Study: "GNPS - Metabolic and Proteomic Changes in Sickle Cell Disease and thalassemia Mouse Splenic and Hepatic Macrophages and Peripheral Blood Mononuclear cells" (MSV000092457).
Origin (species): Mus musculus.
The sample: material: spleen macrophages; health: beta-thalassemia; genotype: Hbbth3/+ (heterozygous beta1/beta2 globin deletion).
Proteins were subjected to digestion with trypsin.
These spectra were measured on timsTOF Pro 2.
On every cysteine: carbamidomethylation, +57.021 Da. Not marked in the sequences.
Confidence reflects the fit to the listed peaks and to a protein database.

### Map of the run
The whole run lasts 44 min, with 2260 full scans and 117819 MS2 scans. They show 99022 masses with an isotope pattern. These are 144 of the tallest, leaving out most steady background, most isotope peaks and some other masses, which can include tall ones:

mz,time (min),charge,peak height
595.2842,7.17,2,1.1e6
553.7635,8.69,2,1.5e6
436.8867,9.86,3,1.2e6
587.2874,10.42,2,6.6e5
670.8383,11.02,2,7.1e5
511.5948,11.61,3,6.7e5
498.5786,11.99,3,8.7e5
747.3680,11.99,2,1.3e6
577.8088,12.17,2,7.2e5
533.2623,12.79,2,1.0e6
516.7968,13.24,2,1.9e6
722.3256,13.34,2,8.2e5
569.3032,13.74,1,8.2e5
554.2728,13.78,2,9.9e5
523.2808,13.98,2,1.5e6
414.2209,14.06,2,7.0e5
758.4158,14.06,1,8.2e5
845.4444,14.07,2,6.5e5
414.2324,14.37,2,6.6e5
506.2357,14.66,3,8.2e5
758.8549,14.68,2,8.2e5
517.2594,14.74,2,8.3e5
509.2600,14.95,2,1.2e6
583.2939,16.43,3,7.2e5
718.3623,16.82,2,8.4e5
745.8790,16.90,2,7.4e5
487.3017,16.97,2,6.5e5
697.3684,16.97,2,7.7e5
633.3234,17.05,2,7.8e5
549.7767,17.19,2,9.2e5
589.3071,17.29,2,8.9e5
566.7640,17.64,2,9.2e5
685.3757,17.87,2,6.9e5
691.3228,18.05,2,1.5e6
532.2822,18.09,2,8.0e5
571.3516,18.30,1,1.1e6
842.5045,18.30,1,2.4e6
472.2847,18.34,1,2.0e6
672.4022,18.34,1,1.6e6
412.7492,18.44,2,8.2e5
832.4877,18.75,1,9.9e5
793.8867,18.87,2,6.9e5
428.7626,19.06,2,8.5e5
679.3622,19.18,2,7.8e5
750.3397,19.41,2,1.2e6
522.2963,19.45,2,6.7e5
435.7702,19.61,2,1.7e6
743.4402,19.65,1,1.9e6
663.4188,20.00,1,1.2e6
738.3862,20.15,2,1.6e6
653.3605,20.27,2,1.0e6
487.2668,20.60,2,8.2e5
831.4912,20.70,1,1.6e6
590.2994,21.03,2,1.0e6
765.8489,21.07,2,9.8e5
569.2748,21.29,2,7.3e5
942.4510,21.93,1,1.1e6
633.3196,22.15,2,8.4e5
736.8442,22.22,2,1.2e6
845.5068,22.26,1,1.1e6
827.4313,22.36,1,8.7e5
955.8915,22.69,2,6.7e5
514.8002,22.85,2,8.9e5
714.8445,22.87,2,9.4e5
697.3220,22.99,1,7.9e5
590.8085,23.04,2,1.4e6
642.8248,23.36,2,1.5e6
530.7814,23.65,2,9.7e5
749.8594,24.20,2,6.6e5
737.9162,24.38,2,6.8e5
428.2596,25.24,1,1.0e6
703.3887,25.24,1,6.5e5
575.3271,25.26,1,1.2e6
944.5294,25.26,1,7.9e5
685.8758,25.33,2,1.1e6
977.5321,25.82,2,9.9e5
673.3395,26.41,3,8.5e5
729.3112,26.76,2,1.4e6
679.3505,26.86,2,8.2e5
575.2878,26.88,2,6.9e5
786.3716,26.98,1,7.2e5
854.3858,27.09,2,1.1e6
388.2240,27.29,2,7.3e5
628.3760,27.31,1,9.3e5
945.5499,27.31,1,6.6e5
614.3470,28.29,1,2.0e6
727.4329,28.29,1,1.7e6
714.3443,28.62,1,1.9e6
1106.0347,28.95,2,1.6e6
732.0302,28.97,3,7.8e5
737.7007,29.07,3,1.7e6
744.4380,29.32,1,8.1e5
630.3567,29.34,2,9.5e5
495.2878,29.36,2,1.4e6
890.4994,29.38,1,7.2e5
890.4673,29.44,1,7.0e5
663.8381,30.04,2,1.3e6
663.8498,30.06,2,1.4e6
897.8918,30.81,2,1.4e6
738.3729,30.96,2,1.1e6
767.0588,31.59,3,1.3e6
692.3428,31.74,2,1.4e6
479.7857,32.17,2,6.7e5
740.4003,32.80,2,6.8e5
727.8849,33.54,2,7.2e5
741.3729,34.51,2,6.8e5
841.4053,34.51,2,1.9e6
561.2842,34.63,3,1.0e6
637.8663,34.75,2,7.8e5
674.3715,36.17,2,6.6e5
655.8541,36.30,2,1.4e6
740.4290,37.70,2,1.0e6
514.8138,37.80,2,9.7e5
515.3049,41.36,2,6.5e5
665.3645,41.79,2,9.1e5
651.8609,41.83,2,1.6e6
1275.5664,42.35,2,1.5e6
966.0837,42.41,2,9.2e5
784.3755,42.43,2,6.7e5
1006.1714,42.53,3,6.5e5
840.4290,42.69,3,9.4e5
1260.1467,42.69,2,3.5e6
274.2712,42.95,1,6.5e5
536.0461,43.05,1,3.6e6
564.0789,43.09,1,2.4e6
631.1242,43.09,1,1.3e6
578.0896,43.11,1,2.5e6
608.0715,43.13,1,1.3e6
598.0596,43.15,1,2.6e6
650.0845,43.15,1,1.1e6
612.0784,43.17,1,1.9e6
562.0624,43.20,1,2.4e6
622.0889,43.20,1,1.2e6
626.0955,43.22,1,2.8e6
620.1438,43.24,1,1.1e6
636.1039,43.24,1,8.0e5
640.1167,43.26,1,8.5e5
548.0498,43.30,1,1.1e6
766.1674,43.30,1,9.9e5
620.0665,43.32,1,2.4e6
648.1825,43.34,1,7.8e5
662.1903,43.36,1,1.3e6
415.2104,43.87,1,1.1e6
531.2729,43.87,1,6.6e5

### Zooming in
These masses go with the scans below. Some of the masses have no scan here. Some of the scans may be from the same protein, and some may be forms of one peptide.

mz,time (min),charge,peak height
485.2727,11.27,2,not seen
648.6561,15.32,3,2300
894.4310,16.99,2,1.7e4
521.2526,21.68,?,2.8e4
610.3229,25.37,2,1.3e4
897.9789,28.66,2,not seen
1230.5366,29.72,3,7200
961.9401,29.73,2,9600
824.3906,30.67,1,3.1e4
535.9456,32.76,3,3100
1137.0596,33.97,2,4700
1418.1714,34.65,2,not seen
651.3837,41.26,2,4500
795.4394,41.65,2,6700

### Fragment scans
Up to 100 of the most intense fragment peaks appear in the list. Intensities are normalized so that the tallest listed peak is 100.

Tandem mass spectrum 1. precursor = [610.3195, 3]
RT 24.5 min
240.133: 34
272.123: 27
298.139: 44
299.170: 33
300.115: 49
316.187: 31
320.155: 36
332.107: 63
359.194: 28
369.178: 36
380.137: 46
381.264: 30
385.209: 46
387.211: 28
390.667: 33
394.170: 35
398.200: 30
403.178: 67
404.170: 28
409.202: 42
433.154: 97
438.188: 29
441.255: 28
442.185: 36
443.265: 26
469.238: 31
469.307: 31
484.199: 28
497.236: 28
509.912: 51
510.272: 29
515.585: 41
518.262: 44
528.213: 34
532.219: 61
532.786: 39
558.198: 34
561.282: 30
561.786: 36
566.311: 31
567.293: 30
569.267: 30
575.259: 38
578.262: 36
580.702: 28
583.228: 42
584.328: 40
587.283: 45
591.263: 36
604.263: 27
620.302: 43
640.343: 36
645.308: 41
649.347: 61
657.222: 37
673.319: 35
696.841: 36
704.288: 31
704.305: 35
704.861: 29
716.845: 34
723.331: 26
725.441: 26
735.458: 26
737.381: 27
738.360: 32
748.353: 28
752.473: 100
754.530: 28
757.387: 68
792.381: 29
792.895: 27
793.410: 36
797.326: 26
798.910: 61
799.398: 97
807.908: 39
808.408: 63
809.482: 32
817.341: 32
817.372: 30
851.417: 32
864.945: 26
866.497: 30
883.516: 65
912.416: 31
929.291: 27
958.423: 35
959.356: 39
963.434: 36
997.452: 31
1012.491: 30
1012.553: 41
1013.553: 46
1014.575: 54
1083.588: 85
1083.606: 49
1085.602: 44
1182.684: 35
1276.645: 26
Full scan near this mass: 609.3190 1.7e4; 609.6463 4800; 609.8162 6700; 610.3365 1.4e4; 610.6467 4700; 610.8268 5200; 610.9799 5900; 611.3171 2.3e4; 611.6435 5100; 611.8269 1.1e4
Proposed peptides: {"TITSEDVAEMHNILKK": 0.99}
Protein: Phosphatidylinositol 5-phosphate 4-kinase type-2 alpha (Pip4k2a, O70172)
Peak identities: 752.473 is y6 | 883.516 is y7 | 1012.553 is y8 | 1083.606 is y9 | 1182.684 is y10 | 649.347 is y11²⁺ | 757.387 is y13²⁺ | 807.908 is y14²⁺ | 316.187 is b3 | 735.458 is y6-NH3 | 866.497 is y7-NH3 | 640.343 is y11-H2O²⁺ | 704.861 is y12-H2O²⁺ | 798.910 is y14-H2O²⁺ | 385.209 is b4-H2O | 332.107 is int. SED | 433.154 is int. TSED | 808.408 is y14²⁺+i | 1013.553 is y8+i

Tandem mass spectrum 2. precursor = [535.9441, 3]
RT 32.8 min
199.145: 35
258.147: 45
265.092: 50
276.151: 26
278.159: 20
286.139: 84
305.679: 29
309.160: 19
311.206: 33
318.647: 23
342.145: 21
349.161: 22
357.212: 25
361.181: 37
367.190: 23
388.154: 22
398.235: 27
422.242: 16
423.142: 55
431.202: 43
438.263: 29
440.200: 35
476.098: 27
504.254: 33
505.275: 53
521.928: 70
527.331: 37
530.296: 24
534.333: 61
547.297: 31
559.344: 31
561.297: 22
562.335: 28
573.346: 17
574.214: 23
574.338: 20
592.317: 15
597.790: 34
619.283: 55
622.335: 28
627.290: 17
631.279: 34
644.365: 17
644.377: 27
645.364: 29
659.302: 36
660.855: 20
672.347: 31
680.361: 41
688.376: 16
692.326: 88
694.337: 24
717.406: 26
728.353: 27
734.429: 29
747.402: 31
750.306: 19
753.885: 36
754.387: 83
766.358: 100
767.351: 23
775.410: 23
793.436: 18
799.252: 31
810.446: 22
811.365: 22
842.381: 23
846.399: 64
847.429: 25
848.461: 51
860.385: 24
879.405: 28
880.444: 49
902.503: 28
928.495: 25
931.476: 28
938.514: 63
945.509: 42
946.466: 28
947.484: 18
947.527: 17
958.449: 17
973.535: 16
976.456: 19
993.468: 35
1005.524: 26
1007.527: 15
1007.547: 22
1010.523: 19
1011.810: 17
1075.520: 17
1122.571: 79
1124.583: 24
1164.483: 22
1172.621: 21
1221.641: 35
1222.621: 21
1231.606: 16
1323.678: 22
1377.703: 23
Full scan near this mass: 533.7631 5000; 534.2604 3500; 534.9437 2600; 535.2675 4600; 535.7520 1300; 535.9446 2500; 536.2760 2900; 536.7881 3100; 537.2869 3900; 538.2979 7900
Proposed peptides: {"VGEVVDKLFDLDEK": 0.90}
Protein: Protein SAAL1 (Saal1, Q9D2C2)
Peak identities: 276.151 is y2 | 619.283 is y5 | 766.358 is y6 | 1007.547 is y8 | 1122.571 is y9 | 1221.641 is y10 | 660.855 is y11²⁺ | 753.885 is y13²⁺ | 286.139 is b3 | 258.147 is a3

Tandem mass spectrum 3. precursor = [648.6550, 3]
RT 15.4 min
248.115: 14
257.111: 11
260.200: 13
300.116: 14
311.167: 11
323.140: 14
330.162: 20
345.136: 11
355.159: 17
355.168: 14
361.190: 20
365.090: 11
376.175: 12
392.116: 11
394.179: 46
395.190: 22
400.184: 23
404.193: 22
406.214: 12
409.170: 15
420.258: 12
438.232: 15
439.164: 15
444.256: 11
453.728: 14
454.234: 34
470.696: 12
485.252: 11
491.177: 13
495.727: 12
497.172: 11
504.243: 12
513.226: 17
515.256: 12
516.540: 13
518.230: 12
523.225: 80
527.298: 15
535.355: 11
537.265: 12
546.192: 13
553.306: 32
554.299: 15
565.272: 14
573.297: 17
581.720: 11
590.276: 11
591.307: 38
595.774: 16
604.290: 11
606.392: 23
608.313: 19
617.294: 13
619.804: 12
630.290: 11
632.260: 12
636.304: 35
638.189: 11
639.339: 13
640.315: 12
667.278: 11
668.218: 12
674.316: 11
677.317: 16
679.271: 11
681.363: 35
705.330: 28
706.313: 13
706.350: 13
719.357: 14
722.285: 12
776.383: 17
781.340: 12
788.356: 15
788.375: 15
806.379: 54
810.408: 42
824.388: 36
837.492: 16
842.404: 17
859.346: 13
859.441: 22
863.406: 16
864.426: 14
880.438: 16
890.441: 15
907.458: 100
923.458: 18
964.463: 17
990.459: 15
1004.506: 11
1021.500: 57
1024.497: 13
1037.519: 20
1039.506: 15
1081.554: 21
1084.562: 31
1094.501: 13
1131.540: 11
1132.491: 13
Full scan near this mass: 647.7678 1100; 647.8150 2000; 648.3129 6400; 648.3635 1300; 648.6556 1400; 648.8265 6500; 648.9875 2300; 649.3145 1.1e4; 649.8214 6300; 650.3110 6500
Proposed peptides: {"HGAGAEISTVNPEQYSKR": 0.99}
Protein: Phosphatidylinositol 5-phosphate 4-kinase type-2 alpha (Pip4k2a, O70172) (or a close relative)
Peak identities: 553.306 is y4 | 681.363 is y5 | 810.408 is y6 | 907.458 is y7 | 454.234 is y7²⁺ | 1021.500 is y8 | 394.179 is b5 | 523.225 is b6 | 636.304 is b7 | 824.388 is b9 | 923.458 is b10 | 890.441 is y7-NH3 | 248.115 is b3-H2O | 376.175 is b5-H2O | 705.330 is b8-H2O | 806.379 is b9-H2O | 608.313 is a7 | 311.167 is int. VNP | 330.162 is int. EIS | 355.159 is int. PEQ

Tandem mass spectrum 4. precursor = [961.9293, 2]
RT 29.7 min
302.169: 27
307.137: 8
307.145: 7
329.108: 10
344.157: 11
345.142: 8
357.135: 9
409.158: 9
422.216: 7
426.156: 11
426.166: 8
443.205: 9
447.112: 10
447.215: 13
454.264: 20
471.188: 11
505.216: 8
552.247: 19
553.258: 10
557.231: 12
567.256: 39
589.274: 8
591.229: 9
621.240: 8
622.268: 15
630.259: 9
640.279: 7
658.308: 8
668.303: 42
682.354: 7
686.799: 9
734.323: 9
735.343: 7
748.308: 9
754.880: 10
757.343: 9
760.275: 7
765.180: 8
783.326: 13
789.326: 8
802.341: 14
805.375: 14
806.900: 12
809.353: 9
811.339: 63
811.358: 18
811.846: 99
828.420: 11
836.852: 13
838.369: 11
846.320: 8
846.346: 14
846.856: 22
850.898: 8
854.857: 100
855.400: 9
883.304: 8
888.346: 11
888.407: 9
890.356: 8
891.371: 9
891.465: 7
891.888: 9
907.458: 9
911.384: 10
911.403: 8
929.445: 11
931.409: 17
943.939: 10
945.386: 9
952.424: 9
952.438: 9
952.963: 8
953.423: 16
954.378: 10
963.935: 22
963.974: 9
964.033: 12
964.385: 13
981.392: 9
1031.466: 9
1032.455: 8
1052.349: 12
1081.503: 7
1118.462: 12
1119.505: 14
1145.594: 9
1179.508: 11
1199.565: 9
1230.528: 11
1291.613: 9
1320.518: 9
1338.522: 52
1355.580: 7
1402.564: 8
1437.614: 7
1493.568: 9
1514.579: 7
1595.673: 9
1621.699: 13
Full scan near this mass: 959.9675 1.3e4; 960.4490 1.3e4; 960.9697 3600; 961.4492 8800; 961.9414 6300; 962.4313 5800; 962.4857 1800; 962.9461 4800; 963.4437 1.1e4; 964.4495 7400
Proposed peptides: {"TLSPGDSFSTFDTPYCK": 0.99}
Protein: Omega-amidase NIT2 (Nit2, Q9JHW2)
Peak identities: 307.145 is y2 | 567.256 is y4 | 668.303 is y5 | 783.326 is y6 | 1031.466 is y8 | 1118.462 is y9 | 734.323 is y12²⁺ | 1621.699 is y14 | 811.339 is y14²⁺ | 854.857 is y15²⁺ | 911.403 is y16²⁺ | 302.169 is b3 | 658.308 is b7 | 805.375 is b8 | 802.341 is y14-H2O²⁺ | 846.346 is y15-NH3²⁺ | 553.258 is b6-H2O | 953.423 is precursor-NH3²⁺ | 811.846 is y14²⁺+i

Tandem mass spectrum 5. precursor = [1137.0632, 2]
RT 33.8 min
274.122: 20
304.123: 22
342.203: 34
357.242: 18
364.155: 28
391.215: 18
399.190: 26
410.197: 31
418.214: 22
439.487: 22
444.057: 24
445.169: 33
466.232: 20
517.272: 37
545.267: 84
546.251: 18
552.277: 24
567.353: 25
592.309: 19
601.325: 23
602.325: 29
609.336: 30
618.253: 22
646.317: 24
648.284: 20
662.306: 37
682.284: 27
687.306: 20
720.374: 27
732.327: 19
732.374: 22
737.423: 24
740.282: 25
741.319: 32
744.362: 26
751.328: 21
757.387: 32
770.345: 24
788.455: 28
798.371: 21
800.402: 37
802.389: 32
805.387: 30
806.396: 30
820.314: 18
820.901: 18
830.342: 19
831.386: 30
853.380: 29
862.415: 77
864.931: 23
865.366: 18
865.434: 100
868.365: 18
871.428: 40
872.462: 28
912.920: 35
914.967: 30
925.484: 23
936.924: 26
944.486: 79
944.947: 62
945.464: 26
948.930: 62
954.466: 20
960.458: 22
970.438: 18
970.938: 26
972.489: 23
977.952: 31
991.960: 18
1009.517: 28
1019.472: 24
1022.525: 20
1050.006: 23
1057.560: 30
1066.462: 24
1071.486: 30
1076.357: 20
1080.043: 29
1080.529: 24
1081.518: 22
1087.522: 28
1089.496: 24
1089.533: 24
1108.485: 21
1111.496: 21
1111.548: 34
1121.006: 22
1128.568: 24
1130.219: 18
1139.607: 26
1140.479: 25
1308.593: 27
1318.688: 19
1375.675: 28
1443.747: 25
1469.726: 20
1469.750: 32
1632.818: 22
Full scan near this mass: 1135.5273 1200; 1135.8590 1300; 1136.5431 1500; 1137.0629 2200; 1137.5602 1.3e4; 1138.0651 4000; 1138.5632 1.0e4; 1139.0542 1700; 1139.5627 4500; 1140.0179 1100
Proposed peptides: {"ITGLCPYGPQEILVADEQNR": 0.99}
Protein: E3 ubiquitin-protein ligase TRIM56 (Trim56, Q80VI1)
Peak identities: 732.327 is y6 | 831.386 is y7 | 944.486 is y8 | 1057.560 is y9 | 864.931 is y15²⁺ | 944.947 is y16²⁺ | 1080.529 is y19²⁺ | 545.267 is b5 | 805.387 is b7 | 862.415 is b8 | 1087.522 is b10 | 1128.568 is precursor-NH3²⁺ | 806.396 is b7+i

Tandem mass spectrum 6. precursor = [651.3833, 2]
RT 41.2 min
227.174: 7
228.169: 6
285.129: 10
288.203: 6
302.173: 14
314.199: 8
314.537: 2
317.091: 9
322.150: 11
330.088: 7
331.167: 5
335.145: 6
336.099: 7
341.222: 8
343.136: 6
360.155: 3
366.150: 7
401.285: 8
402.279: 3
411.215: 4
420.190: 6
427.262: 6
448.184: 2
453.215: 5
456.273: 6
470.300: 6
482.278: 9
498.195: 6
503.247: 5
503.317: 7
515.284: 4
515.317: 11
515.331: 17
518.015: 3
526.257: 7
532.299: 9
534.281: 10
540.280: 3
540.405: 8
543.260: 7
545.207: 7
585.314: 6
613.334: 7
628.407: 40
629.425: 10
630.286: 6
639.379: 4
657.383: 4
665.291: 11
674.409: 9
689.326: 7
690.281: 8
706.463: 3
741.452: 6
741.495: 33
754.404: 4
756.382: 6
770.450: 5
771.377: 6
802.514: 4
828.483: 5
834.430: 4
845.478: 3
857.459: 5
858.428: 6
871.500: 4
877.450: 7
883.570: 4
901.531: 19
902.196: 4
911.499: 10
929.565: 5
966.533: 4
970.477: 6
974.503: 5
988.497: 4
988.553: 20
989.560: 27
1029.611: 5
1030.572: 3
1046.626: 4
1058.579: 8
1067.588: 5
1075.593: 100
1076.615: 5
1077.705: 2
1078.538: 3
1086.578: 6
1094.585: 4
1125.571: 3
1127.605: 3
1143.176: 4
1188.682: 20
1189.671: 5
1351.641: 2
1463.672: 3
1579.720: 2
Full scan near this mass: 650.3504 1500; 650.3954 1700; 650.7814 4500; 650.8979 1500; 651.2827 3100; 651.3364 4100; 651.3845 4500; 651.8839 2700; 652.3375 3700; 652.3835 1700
Proposed peptides: {"ILSSCLLNLIR": 0.99}
Protein: Exocyst complex component 6 (Exoc6, Q8R313)
Peak identities: 288.203 is y2 | 401.285 is y3 | 515.331 is y4 | 628.407 is y5 | 741.495 is y6 | 901.531 is y7 | 988.553 is y8 | 1075.593 is y9 | 1188.682 is y10 | 227.174 is b2 | 1058.579 is y9-NH3 | 543.260 is b5-H2O | 448.184 is int. LSSC

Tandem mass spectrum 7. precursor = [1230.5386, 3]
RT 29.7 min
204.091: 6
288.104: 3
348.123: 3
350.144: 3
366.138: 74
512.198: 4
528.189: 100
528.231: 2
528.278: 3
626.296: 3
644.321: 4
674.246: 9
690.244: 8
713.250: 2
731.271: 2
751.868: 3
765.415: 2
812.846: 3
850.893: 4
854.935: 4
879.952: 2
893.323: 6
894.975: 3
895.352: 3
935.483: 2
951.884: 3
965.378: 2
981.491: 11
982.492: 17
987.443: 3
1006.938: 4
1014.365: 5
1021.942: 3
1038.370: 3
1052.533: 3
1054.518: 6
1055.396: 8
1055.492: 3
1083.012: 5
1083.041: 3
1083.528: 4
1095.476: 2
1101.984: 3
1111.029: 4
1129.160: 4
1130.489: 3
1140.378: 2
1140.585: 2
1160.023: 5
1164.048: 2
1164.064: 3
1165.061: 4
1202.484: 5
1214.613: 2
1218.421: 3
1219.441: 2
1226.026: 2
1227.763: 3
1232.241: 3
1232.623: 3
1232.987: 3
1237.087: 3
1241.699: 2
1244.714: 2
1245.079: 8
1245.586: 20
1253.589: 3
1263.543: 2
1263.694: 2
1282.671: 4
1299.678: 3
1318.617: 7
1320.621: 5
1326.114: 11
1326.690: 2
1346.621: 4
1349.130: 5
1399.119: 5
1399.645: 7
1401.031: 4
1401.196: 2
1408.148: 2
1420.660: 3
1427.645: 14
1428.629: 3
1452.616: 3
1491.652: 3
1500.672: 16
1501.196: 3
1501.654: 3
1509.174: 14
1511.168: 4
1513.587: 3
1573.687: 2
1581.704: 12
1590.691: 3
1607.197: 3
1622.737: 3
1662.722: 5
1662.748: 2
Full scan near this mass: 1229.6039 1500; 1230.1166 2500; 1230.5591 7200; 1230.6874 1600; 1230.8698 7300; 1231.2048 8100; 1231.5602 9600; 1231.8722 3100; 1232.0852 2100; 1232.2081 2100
Proposed peptides: unidentified

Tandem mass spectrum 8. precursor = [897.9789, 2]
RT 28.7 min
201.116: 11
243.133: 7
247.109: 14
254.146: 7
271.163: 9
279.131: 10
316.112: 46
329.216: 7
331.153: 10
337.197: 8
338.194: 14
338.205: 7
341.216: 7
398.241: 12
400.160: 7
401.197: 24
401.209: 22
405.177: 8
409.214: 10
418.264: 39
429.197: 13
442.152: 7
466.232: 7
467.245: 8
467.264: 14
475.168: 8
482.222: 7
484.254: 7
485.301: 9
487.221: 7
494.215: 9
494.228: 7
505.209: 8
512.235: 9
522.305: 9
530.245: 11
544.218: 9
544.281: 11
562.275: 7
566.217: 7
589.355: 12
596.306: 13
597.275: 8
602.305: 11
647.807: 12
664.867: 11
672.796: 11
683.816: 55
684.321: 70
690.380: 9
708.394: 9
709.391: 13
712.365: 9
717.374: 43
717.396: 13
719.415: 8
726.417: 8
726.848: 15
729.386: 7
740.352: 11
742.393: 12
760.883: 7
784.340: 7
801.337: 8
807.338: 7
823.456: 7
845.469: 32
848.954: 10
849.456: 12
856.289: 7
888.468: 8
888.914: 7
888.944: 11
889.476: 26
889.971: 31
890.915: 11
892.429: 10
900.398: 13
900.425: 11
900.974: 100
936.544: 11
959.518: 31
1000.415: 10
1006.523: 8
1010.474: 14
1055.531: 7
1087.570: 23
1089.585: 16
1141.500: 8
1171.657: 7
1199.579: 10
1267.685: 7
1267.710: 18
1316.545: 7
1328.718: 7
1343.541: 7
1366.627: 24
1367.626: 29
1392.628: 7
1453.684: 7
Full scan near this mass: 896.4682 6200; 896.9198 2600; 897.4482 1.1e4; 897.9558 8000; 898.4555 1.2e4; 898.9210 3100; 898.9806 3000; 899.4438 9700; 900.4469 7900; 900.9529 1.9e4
Proposed peptides: {"ELIE[Dehydrated]QLQNKPSDLGTK": 0.25, "E[Dehydrated]LIEQLQNKPSDLGTK": 0.10, "another sequence or form": 0.65}
Too few site-determining ions to place the modification firmly.
Protein: Stress-induced-phosphoprotein 1 (Stip1, Q60864), if the peptide is right
Peak identities for the leading candidate: 418.264 is y4 | 717.374 is y7 | 845.469 is y8 | 959.518 is y9 | 1087.570 is y10 | 544.281 is y10²⁺ | 1328.718 is y12 | 664.867 is y12²⁺ | 243.133 is b2 | 467.245 is b4 | 708.394 is b6 | 602.305 is y6-H2O | 338.205 is b3-H2O | 690.380 is b6-H2O | 889.476 is precursor-NH3²⁺ | 889.971 is precursor-NH3²⁺+i

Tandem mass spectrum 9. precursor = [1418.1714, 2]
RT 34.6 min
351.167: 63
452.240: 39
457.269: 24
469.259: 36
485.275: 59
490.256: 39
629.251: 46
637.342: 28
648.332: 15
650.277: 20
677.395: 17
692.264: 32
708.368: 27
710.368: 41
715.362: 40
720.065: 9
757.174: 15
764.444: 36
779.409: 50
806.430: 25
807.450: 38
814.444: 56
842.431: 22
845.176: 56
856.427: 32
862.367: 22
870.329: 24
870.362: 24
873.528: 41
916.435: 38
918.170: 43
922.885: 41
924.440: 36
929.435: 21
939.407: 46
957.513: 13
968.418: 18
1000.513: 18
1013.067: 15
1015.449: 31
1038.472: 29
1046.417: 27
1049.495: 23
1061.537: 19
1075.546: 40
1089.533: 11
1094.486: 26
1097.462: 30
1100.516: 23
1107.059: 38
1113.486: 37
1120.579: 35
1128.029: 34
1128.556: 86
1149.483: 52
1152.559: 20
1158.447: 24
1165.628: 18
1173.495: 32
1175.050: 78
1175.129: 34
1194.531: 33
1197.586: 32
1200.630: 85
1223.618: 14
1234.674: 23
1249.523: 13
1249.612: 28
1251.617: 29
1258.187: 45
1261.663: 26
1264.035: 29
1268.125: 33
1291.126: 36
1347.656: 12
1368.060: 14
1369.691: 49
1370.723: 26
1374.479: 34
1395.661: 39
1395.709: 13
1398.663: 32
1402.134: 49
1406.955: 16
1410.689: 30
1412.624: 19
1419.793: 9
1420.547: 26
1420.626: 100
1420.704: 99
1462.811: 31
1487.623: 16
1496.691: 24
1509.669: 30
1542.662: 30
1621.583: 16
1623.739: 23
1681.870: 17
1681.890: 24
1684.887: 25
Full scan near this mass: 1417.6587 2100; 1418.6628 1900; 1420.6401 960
Proposed peptides: {"GTVQVPEGCSPCSVAALQNAVAFSANAK selected as M+2": 0.65, "another sequence or form": 0.35}
Protein: E3 ubiquitin-protein ligase TRIM56 (Trim56, Q80VI1), if the peptide is right
Peak identities: 490.256 is y5 | 637.342 is y6 | 708.368 is y7 | 807.450 is y8 | 1120.579 is y11 | 1175.050 is y23²⁺ | 485.275 is b5 | 1015.449 is b10 | 1094.486 is b11-H2O

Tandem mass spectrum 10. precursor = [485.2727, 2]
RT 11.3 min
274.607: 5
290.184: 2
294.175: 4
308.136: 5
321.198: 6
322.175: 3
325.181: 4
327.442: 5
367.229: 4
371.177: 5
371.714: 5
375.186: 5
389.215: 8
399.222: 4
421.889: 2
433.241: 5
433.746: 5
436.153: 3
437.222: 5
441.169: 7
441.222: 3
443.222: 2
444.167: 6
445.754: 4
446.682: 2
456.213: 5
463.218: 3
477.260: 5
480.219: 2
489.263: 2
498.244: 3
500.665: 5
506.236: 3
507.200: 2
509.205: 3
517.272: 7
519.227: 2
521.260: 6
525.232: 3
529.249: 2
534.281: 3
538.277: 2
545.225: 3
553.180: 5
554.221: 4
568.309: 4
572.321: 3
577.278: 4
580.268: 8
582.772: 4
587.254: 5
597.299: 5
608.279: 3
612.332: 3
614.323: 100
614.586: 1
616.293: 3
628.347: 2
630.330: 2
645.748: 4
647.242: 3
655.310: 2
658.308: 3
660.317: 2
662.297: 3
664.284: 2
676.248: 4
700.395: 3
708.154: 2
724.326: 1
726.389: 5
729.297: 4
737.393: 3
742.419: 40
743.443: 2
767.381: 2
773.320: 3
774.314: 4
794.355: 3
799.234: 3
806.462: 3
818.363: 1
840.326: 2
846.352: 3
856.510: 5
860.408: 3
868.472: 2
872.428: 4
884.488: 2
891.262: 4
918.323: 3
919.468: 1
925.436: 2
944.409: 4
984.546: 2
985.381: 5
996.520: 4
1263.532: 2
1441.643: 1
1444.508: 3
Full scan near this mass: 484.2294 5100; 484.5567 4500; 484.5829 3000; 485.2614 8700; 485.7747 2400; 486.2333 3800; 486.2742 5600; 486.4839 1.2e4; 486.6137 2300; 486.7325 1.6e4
Proposed peptides: unassigned

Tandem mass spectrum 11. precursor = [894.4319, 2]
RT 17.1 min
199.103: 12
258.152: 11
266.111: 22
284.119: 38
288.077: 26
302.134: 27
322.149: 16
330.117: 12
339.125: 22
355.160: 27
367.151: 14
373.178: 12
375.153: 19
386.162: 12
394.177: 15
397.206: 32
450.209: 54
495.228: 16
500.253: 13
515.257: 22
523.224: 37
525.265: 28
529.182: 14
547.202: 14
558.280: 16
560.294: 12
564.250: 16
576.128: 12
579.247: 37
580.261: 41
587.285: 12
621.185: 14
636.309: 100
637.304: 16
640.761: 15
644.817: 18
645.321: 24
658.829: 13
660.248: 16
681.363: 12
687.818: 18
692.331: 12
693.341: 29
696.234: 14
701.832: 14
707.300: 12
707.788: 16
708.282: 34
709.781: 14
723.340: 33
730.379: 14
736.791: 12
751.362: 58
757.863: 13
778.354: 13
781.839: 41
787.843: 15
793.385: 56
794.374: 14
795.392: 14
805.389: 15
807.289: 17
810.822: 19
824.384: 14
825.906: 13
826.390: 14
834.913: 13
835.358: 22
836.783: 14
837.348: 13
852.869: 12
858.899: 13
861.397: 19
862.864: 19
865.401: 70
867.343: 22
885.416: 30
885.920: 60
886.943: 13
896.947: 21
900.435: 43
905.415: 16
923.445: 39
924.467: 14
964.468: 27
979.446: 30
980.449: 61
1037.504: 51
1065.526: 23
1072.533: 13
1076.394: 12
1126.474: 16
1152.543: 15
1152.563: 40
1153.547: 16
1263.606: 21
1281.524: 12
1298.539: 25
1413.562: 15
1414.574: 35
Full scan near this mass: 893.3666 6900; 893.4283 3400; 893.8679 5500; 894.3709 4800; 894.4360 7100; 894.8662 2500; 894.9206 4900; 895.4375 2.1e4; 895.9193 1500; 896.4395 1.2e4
Relative to scan 3, the neutral mass is about 156.09 Da lighter. Shared peaks include scan 3's b5, b6, b7, b9 and b10. Shifted by that mass: that scan's y4 to 397.206 (y3 here), y5 to 525.265 (y4 here), y7 to 751.362 (y6 here), y8 to 865.401 (y7 here).
Proposed peptides: {"HGAGAEISTVNPEQYSK": 0.99}
Protein: Phosphatidylinositol 5-phosphate 4-kinase type-2 alpha (Pip4k2a, O70172) (or a close relative)
Peak identities: 397.206 is y3 | 525.265 is y4 | 751.362 is y6 | 865.401 is y7 | 964.468 is y8 | 1065.526 is y9 | 1152.543 is y10 | 825.906 is y16²⁺ | 394.177 is b5 | 523.224 is b6 | 636.309 is b7 | 723.340 is b8 | 824.384 is b9 | 923.445 is b10 | 1037.504 is b11 | 1263.606 is b13 | 687.818 is b14-NH3²⁺ | 495.228 is a6 | 885.416 is precursor-H2O²⁺ | 885.920 is precursor-NH3²⁺ | 355.160 is int. PEQ | 1153.547 is y10+i

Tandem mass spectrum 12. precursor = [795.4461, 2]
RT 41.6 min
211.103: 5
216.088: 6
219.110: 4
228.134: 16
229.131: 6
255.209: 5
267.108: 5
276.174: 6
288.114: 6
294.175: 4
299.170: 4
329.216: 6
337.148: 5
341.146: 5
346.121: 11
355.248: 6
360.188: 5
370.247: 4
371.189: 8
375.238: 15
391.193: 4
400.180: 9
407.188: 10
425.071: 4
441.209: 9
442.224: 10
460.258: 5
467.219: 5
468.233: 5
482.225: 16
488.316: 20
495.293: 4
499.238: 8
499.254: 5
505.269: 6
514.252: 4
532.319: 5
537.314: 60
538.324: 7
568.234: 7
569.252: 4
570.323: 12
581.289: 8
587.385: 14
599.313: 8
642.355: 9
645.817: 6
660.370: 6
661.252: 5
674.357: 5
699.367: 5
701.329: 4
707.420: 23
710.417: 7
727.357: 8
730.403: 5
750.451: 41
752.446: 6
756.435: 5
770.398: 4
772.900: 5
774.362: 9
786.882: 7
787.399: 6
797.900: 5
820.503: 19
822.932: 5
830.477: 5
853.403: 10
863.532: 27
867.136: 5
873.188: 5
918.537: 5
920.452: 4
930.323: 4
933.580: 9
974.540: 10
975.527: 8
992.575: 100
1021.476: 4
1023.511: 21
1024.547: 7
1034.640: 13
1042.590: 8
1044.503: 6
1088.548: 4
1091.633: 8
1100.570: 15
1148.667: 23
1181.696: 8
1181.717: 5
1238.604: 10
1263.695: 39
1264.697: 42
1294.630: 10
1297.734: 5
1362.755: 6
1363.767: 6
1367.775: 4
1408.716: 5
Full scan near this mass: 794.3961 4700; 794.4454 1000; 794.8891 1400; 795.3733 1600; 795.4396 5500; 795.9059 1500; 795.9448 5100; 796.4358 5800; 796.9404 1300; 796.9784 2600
Proposed peptides: {"LNVDGVEIYVIVTR": 0.99}
Protein: Phosphatidylinositol 5-phosphate 4-kinase type-2 alpha (Pip4k2a, O70172)
Peak identities: 375.238 is y3 | 488.316 is y4 | 587.385 is y5 | 750.451 is y6 | 863.532 is y7 | 992.575 is y8 | 1091.633 is y9 | 1148.667 is y10 | 1263.695 is y11 | 1362.755 is y12 | 228.134 is b2 | 442.224 is b4 | 499.254 is b5 | 727.357 is b7 | 537.314 is y9-H2O²⁺ | 730.403 is y13-NH3²⁺ | 482.225 is b5-NH3 | 581.289 is b6-NH3 | 699.367 is a7 | 371.189 is int. VDGV | 1264.697 is y11+i | 1363.767 is y12+i

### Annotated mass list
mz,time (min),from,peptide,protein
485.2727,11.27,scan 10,unknown,-
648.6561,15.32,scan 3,HGAGAEISTVNPEQYSKR,Pip4k2a (or a close relative)
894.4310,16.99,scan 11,HGAGAEISTVNPEQYSK,Pip4k2a (or a close relative)
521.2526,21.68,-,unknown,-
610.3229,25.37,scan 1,TITSEDVAEMHNILKK,Pip4k2a
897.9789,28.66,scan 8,ELIE[Dehydrated]QLQNKPSDLGTK (only a guess),"Stip1, if the peptide is right"
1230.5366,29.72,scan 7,unknown,-
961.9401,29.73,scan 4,TLSPGDSFSTFDTPYCK,Nit2
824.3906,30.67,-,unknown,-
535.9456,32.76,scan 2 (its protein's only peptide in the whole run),VGEVVDKLFDLDEK,Saal1 (rests on one peptide)
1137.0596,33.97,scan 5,ITGLCPYGPQEILVADEQNR,Trim56
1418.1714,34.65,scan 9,GTVQVPEGCSPCSVAALQNAVAFSANAK selected as M+2 (uncertain),"Trim56, if the peptide is right"
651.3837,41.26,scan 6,ILSSCLLNLIR,Exoc6
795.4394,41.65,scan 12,LNVDGVEIYVIVTR,Pip4k2a

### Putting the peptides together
- Scans 1, 3, 11 and 12: 4 peptides of Phosphatidylinositol 5-phosphate 4-kinase type-2 alpha (Pip4k2a, O70172). These scans cover residues 146-161, 184-197 and 379-396 of its 405 residues. 2 of the peptides could also come from a close relative.